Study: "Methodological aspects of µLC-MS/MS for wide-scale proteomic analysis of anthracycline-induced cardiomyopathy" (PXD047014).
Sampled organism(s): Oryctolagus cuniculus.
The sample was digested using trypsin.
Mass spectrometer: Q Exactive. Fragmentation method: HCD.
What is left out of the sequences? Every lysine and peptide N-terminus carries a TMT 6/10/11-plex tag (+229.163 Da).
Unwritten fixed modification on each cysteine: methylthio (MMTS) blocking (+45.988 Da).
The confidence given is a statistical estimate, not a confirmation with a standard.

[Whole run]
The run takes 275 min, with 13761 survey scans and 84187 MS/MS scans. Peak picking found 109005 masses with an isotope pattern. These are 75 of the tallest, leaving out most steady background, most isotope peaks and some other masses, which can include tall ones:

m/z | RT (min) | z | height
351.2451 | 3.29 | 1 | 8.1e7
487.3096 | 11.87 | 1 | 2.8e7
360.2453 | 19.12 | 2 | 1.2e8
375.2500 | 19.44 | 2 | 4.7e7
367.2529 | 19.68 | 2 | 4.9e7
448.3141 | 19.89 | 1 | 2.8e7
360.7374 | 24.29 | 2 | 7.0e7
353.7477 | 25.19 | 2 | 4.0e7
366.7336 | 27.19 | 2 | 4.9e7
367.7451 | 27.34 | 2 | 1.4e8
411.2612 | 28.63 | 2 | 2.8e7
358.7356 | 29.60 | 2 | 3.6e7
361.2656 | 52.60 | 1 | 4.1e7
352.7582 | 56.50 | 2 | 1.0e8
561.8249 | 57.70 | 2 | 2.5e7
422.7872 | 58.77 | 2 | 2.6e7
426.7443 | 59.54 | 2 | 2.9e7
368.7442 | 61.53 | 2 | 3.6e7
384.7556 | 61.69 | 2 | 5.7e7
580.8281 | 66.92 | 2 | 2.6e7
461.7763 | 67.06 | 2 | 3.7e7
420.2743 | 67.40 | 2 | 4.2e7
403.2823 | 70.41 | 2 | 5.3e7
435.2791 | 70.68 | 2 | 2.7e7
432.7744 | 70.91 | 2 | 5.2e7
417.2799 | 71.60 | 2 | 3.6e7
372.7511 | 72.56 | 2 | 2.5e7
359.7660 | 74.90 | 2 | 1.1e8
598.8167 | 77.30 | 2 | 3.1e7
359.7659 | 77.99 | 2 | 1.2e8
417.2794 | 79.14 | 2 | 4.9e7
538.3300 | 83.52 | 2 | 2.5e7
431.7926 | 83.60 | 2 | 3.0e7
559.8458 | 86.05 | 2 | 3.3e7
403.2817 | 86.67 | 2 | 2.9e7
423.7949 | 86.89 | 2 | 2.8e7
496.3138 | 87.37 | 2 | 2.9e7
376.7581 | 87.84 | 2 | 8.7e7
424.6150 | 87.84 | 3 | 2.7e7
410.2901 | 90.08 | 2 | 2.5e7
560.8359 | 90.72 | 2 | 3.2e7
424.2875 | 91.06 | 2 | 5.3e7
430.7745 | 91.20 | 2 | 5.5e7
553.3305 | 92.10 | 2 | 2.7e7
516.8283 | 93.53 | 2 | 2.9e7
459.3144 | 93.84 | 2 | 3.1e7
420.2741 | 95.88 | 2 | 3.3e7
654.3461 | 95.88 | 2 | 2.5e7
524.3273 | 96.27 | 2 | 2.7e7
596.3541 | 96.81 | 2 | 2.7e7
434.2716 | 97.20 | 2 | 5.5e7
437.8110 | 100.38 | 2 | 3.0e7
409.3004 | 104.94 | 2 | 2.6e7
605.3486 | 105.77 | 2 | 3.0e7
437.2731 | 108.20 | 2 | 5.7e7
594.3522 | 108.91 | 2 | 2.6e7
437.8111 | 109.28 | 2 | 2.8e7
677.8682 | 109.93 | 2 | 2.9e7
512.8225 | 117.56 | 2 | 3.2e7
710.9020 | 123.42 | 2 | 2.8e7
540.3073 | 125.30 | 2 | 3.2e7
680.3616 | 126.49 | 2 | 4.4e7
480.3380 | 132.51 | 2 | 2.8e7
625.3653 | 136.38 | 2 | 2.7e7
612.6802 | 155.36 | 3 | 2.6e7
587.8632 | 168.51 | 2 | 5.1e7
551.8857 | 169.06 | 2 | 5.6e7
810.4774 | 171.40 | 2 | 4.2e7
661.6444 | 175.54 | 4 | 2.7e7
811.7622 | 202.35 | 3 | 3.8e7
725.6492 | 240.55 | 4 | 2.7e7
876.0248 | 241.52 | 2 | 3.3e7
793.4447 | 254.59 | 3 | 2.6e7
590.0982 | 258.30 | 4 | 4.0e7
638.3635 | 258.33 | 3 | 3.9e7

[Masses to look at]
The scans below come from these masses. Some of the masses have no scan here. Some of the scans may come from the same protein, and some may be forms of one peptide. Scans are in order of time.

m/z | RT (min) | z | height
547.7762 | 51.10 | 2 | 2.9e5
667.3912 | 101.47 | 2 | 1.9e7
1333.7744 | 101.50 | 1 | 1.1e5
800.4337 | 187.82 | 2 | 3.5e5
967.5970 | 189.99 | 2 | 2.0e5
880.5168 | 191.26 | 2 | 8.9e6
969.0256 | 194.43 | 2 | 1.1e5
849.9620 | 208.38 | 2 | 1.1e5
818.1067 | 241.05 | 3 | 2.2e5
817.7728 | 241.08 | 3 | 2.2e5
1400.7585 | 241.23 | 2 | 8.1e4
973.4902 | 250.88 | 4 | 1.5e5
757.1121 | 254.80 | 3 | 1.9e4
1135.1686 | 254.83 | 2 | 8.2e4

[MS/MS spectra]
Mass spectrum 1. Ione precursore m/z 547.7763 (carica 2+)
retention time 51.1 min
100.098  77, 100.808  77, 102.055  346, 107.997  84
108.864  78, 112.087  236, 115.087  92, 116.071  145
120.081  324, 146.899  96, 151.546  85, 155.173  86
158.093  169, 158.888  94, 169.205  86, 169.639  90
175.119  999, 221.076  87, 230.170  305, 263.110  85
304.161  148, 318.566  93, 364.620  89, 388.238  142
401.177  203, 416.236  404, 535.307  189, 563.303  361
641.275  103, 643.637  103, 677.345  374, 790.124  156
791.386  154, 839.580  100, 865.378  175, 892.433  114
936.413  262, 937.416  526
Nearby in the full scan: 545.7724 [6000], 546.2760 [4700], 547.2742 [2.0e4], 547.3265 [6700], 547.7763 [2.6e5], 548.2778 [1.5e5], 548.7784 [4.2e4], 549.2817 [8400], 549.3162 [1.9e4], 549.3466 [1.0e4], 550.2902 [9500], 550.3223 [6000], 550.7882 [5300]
Explained peaks:
ion	m/z
imm(E)	102.055
imm(R-NH3)	112.087
imm(F)	120.081
y1-NH3	158.093
y1	175.119
cleaved tag	230.170
y2	304.161
a2	388.238
y3-NH3	401.177
b2	416.236
a3	535.307
b3	563.303
b4	677.345
b5	791.386
Interpretation: GEFNNER
Posterior probability: 90%
Lower-ranked matches: none close
Source protein: Sodium/potassium-transporting ATPase subunit beta-1 (ATP1B1, Q9TT37)

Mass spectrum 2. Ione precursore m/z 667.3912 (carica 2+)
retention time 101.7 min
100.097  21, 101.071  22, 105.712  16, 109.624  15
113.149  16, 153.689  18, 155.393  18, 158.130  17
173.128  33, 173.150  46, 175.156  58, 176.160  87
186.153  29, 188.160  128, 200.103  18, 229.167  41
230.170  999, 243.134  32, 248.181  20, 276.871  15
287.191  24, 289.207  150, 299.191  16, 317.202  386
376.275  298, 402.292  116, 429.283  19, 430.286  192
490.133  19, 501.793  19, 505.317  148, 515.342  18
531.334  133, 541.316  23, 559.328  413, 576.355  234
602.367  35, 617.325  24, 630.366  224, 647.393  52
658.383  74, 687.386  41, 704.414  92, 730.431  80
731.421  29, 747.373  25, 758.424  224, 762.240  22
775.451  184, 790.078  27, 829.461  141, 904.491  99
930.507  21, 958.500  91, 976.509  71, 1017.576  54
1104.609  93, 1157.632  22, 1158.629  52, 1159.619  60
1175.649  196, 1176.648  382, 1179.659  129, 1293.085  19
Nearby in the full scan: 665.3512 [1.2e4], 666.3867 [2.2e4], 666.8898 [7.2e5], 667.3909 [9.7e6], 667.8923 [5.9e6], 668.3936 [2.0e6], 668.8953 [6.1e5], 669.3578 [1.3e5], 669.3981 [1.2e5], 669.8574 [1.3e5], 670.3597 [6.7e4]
Explained peaks:
ion	m/z
imm(Q)	101.071
internal AQ	200.103
cleaved tag	230.170
internal LE	243.134
a1	289.207
b1	317.202
y1	376.275
a2	402.292
b2	430.286
y2	505.317
a3	531.334
b3-H2O	541.316
b3	559.328
y3	576.355
a4	602.367
b4	630.366
parent-H2O^2+	658.383
y4-NH3	687.386
y4	704.414
a5	730.431
b5	758.424
y5	775.451
b6	829.461
y6	904.491
a7	930.507
b7	958.500
y7	1017.576
Interpretation: SLEAQAEK
Posterior probability: 99%
Lower-ranked matches: none close
Source protein: Tropomyosin alpha-1 chain (TPM1, P58772)

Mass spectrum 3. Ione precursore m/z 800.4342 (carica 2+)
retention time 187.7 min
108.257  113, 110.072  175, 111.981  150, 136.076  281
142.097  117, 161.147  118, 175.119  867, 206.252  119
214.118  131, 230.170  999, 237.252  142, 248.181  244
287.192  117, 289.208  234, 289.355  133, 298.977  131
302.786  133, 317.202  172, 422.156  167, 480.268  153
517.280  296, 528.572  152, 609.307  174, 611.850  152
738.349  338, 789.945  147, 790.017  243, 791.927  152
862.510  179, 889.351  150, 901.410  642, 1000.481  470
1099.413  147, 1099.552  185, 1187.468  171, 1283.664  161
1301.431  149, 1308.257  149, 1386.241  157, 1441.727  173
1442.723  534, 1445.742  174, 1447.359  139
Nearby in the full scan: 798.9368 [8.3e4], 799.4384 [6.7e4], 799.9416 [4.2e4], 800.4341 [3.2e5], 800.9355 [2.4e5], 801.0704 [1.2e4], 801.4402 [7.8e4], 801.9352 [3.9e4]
Explained peaks:
ion	m/z
imm(Y)	136.076
y1	175.119
internal VN	214.118
cleaved tag	230.170
a1	289.208
b1	317.202
internal YEE	422.156
b2	480.268
b3	609.307
b4	738.349
y7	862.510
b5	901.410
b6	1000.481
b7	1099.552
y10	1283.664
Interpretation: SYEEYVVNIVR
Posterior probability: 99%
Lower-ranked matches: none close
Source protein: Sodium/potassium-transporting ATPase subunit beta-1 (ATP1B1, Q9TT37)

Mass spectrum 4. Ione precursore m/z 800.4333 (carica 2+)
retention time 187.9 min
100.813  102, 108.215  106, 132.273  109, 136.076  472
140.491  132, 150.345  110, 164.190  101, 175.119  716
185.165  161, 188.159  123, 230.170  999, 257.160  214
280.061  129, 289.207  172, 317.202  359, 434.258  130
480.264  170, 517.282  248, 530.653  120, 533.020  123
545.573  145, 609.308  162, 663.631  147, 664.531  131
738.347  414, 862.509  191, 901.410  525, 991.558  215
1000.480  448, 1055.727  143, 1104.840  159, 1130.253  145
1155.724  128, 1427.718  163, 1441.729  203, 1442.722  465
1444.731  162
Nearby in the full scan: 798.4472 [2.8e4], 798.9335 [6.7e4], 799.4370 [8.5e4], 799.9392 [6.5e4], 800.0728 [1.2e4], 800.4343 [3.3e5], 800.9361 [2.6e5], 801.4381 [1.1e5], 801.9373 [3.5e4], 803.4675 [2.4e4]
The same precursor as scan 3 and at about the same time. The peaks in common include scan 3's b1, b2, b3, b4, b5, b6, y1 and y7.
Explained peaks:
ion	m/z
imm(Y)	136.076
y1	175.119
cleaved tag	230.170
y2-NH3	257.160
a1	289.207
b1	317.202
b2	480.264
b3	609.308
b4	738.347
y7	862.509
b5	901.410
y8	991.558
b6	1000.480
Interpretation: SYEEYVVNIVR
Posterior probability: 99%
Lower-ranked matches: none close
Source protein: Sodium/potassium-transporting ATPase subunit beta-1 (ATP1B1, Q9TT37)

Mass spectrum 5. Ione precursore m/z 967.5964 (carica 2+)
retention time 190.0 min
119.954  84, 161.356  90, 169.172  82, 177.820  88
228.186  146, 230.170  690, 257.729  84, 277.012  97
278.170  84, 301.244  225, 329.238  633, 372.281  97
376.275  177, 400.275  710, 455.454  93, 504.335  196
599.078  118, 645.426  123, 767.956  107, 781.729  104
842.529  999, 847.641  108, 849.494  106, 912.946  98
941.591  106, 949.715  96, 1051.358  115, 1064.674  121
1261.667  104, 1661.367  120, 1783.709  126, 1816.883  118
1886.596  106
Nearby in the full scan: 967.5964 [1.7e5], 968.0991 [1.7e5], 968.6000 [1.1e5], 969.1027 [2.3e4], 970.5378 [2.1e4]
Explained peaks:
ion	m/z
cleaved tag	230.170
a1	301.244
b1	329.238
a2	372.281
y1	376.275
b2	400.275
y2	504.335
y12^2+	767.956
y5	842.529
y6	941.591
Interpretation: VAPPGLTQVPQIQK
Posterior probability: 90%
Lower-ranked matches: none close
Source protein: Sodium/potassium-transporting ATPase subunit beta-1 (ATP1B1, Q9TT37)

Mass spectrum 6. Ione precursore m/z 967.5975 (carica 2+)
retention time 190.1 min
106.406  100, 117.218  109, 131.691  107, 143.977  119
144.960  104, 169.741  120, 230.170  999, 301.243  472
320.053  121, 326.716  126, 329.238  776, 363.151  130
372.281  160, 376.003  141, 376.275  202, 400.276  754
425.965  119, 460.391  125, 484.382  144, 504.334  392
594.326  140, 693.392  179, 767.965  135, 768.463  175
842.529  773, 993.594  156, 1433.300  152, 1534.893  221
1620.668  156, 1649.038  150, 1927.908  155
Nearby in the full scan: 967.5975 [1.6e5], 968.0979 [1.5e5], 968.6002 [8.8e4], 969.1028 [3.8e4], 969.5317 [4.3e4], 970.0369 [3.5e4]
The same precursor as scan 5 and at about the same time. Recurring here: scan 5's b1, b2, y1, y2, y5 and y12^2+.
Explained peaks:
ion	m/z
cleaved tag	230.170
a1	301.243
b1	329.238
a2	372.281
y1	376.275
b2	400.276
y2	504.334
internal PPGLTQ	594.326
y12^2+	767.965
y12^2+ isotope	768.463
y5	842.529
b8	993.594
Interpretation: VAPPGLTQVPQIQK
Posterior probability: 90%
Lower-ranked matches: none close
Source protein: Sodium/potassium-transporting ATPase subunit beta-1 (ATP1B1, Q9TT37)

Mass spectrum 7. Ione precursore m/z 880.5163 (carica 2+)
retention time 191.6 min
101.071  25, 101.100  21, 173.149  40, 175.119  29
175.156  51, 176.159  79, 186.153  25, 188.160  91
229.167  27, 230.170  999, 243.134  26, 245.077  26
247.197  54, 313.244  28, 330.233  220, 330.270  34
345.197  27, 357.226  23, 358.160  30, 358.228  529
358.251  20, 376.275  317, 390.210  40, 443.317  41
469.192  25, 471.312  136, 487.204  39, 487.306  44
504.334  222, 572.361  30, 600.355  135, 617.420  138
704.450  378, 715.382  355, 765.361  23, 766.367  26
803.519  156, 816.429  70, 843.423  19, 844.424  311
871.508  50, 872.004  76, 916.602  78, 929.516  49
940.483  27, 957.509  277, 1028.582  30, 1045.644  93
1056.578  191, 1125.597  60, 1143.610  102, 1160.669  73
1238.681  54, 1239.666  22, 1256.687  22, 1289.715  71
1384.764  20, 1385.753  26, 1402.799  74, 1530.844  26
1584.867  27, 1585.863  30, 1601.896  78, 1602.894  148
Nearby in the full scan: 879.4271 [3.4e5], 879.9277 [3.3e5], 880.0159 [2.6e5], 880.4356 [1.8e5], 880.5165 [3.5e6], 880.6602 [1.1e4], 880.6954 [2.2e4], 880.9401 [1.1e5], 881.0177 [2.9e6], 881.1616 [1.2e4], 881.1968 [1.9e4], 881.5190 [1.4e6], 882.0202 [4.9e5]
Explained peaks:
ion	m/z
imm(Q)	101.071
cleaved tag	230.170
internal LE	243.134
internal ED	245.077
a1	330.233
internal LED	358.160
b1	358.228
y1	376.275
a2	443.317
b2	471.312
internal LEDE	487.204
y2-NH3	487.306
y2	504.334
a3	572.361
b3	600.355
y3	617.420
y4	704.450
b4	715.382
y5	803.519
a5	816.429
b5	844.424
parent-H2O^2+	871.508
parent-NH3^2+	872.004
y6	916.602
a6	929.516
b6-NH3	940.483
b6	957.509
a7	1028.582
y7	1045.644
b7	1056.578
b8-H2O	1125.597
b8	1143.610
y8	1160.669
b9-H2O	1238.681
b9-NH3	1239.666
b9	1256.687
y9	1289.715
y10	1402.799
Interpretation: QLEDELVSLQK
Posterior probability: 99%
Lower-ranked matches: none close
Source protein: Tropomyosin alpha-1 chain (TPM1, P58772)

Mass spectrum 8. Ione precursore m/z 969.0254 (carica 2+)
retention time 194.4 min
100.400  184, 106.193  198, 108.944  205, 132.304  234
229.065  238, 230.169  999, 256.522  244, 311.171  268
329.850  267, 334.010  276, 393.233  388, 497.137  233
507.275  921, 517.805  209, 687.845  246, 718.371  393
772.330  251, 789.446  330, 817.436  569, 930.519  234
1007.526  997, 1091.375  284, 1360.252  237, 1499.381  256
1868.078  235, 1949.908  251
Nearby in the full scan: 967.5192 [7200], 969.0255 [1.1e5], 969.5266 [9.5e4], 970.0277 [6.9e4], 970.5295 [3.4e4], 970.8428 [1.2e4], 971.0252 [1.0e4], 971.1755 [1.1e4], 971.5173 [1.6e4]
Explained peaks:
ion	m/z
cleaved tag	230.169
internal PNV	311.171
b1	393.233
b2	507.275
b4	718.371
a5	789.446
b5	817.436
b6	930.519
y7	1007.526
Interpretation: YNPNVLPVQCTGK
Posterior probability: 90%
Lower-ranked matches: none close
Source protein: Sodium/potassium-transporting ATPase subunit beta-1 (ATP1B1, Q9TT37)

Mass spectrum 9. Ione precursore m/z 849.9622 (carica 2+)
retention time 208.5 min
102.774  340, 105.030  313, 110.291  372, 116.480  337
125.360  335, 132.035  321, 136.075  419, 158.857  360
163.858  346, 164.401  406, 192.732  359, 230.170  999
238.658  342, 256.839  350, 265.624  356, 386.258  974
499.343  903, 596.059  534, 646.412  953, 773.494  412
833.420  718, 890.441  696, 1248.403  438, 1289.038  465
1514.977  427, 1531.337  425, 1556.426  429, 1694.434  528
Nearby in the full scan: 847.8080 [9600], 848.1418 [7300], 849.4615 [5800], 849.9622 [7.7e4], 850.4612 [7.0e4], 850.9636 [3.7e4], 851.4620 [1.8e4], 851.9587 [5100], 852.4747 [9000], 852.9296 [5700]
Explained peaks:
ion	m/z
imm(Y)	136.075
cleaved tag	230.170
b2	386.258
b3	499.343
b4	646.412
y6	833.420
y7	890.441
Interpretation: GVLFYGPPGCGK
Posterior probability: 90%
Lower-ranked matches: none close
Source protein: Transitional endoplasmic reticulum ATPase (VCP, G1SR03)

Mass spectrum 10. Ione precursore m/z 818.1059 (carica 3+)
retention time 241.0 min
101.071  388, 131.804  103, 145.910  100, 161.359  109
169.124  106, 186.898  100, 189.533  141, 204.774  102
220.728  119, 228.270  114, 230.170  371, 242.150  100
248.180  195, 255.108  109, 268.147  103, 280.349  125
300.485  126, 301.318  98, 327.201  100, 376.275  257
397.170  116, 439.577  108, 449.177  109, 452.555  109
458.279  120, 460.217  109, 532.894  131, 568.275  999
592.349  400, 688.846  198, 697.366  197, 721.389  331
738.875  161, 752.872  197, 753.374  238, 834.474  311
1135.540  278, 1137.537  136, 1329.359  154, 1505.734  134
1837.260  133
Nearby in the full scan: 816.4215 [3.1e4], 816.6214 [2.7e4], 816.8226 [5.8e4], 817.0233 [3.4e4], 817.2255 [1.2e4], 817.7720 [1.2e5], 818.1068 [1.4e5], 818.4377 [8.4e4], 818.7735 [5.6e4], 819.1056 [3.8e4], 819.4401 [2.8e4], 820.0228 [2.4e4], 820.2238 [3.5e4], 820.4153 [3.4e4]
Explained peaks:
ion	m/z
imm(Q)	101.071
cleaved tag	230.170
y1	376.275
b8^2+	568.275
y3	592.349
b10^2+	688.846
y4	721.389
b11^2+	752.872
b11^2+ isotope	753.374
y5	834.474
b8	1135.540
Interpretation: RLEAACTDLQQILESEK isolated at M+1
Posterior probability: 90%
Lower-ranked matches: none close
Source protein: Tubulin-specific chaperone A (TBCA, P80584)

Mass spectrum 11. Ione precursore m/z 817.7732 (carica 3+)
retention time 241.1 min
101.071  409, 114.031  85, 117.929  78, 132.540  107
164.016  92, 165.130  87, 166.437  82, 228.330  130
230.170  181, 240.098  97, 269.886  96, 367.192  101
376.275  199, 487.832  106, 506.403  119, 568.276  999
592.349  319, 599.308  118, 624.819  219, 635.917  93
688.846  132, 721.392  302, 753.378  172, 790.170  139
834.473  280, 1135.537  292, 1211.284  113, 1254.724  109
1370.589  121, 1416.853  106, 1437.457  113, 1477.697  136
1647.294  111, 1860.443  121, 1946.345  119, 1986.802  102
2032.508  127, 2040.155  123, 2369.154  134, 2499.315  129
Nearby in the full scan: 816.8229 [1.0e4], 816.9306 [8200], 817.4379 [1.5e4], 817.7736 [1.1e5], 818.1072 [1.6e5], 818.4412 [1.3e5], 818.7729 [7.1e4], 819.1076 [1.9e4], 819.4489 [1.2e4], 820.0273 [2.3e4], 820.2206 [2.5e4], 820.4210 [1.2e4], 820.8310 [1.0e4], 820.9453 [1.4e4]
Explained peaks:
ion	m/z
imm(Q)	101.071
cleaved tag	230.170
y1	376.275
b8^2+	568.276
y3	592.349
b9^2+	624.819
b10^2+	688.846
y4	721.392
y5	834.473
b8	1135.537
Interpretation: RLEAACTDLQQILESEK
Posterior probability: 90%
Lower-ranked matches: none close
Source protein: Tubulin-specific chaperone A (TBCA, P80584)

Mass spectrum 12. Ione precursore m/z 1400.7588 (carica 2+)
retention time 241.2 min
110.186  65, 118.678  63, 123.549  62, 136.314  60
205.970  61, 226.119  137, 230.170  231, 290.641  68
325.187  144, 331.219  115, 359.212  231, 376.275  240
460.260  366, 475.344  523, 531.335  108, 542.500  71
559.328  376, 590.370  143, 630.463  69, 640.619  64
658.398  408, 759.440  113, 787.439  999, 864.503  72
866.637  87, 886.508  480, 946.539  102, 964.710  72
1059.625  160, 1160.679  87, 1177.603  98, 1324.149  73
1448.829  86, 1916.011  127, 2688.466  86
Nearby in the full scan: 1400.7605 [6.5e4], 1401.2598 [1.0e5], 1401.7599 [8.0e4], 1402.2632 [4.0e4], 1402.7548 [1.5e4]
Explained peaks:
ion	m/z
internal PQ	226.119
cleaved tag	230.170
internal VPQ	325.187
a1	331.219
b1	359.212
y1	376.275
b2	460.260
y2	475.344
a3	531.335
b3	559.328
y3	590.370
b4	658.398
a5	759.440
b5	787.439
b6	886.508
y7	946.539
y8	1059.625
Interpretation: ETVVEVPQVTWEDIGGLEDVK
Posterior probability: 99%
Lower-ranked matches: none close
Source protein: Transitional endoplasmic reticulum ATPase (VCP, G1SR03)

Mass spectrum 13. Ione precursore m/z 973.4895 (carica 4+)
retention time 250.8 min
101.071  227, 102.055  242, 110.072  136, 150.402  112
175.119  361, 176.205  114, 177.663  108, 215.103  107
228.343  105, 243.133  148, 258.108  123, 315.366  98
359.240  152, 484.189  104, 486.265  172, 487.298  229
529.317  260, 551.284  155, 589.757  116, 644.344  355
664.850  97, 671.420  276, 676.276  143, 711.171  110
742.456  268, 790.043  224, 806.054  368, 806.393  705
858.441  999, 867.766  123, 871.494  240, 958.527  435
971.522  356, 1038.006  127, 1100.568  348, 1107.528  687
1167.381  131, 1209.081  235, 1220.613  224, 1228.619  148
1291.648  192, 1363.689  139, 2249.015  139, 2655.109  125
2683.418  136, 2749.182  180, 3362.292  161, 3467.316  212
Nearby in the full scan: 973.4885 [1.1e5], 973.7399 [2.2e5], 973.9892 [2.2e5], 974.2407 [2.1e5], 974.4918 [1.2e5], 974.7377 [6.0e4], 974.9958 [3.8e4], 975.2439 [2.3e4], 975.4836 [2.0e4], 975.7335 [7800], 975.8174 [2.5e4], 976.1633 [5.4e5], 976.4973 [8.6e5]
Explained peaks:
ion	m/z
imm(Q)	101.071
imm(E)	102.055
imm(H)	110.072
y1	175.119
internal DV	215.103
internal LE	243.133
internal EQ	258.108
y3	359.240
y4	487.298
b3	529.317
b4	644.344
y6	671.420
y7	742.456
b21^3+	806.054
b21^3+ isotope	806.393
b6	858.441
y8	871.494
y9	958.527
b7	971.522
b8	1100.568
y10	1107.528
y11	1220.613
b9	1228.619
y12	1291.648
Interpretation: LADDVDLEQVANETHGHVGADLAALCSEAALQAIR
Posterior probability: 99%
Lower-ranked matches: none close
Source protein: Transitional endoplasmic reticulum ATPase (VCP, G1SR03)

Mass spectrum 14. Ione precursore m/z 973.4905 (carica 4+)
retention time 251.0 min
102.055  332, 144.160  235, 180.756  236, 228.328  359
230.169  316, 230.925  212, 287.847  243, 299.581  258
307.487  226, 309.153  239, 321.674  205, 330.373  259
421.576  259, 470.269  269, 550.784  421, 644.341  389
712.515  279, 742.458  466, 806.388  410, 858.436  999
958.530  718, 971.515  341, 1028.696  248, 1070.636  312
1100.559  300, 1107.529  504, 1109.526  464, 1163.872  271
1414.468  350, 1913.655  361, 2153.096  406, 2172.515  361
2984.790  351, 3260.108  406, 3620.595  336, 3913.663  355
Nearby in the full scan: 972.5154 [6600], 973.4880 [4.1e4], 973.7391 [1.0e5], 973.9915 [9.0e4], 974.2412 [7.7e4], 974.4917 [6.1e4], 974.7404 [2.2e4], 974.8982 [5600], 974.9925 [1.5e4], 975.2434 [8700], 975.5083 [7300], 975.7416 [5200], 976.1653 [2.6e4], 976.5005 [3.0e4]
Same precursor as scan 13 and at about the same time. Recurring here: scan 13's b4, b6, b7, b8, y7, y9 and y10.
Explained peaks:
ion	m/z
imm(E)	102.055
cleaved tag	230.169
y4-NH3	470.269
b4	644.341
y7	742.458
b6	858.436
y9	958.530
b7	971.515
b8	1100.559
y10	1107.529
Interpretation: LADDVDLEQVANETHGHVGADLAALCSEAALQAIR
Posterior probability: 60%
Lower-ranked matches: none of these (confidence 40%)
Source protein: Transitional endoplasmic reticulum ATPase (VCP, G1SR03), if the peptide is right

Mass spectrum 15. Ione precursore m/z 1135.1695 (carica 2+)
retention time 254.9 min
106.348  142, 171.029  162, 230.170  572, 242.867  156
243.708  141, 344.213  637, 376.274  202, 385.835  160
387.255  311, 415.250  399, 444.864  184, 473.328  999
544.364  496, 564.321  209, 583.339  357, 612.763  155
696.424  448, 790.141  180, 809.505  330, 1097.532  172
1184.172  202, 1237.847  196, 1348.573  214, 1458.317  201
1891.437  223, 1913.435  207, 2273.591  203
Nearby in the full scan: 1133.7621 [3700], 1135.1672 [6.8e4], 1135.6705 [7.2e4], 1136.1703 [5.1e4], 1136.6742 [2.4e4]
Explained peaks:
ion	m/z
cleaved tag	230.170
b1	344.213
y1	376.274
a2	387.255
b2	415.250
y2	473.328
y3	544.364
b4	583.339
b5	696.424
b6	809.505
Interpretation: NAPAIIFIDELDAIAPK
Posterior probability: 99%
Lower-ranked matches: none close
Source protein: Transitional endoplasmic reticulum ATPase (VCP, G1SR03)

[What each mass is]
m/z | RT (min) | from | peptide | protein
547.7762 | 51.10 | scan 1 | GEFNNER | ATP1B1
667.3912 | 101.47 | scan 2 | SLEAQAEK | TPM1
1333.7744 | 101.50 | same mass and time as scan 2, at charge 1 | SLEAQAEK | TPM1
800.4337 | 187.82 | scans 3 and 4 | SYEEYVVNIVR | ATP1B1
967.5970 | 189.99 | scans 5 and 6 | VAPPGLTQVPQIQK | ATP1B1
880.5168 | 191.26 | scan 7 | QLEDELVSLQK | TPM1
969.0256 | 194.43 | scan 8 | YNPNVLPVQCTGK | ATP1B1
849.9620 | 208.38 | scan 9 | GVLFYGPPGCGK | VCP
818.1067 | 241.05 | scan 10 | RLEAACTDLQQILESEK isolated at M+1 | TBCA
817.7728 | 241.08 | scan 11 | RLEAACTDLQQILESEK | TBCA
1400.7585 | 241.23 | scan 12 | ETVVEVPQVTWEDIGGLEDVK | VCP
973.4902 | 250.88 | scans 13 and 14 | LADDVDLEQVANETHGHVGADLAALCSEAALQAIR | VCP
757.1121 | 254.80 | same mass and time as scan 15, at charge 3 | NAPAIIFIDELDAIAPK | VCP
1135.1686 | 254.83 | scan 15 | NAPAIIFIDELDAIAPK | VCP

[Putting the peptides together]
- Scans 1, 3, 4, 5, 6 and 8: 4 peptides of Sodium/potassium-transporting ATPase subunit beta-1 (ATP1B1, Q9TT37). These scans cover residues 72-85, 97-107, 137-143 and 204-216 of its 303 residues.
- Scans 2 and 7: 2 peptides of Tropomyosin alpha-1 chain (TPM1, P58772). These scans cover residues 38-48 and 206-213 of its 284 residues.
- Scans 9, 12, 13 and 15: 4 peptides of Transitional endoplasmic reticulum ATPase (VCP, G1SR03). These scans cover residues 296-312, 390-424, 466-486 and 513-524 of its 806 residues. Scan 14 may belong here too.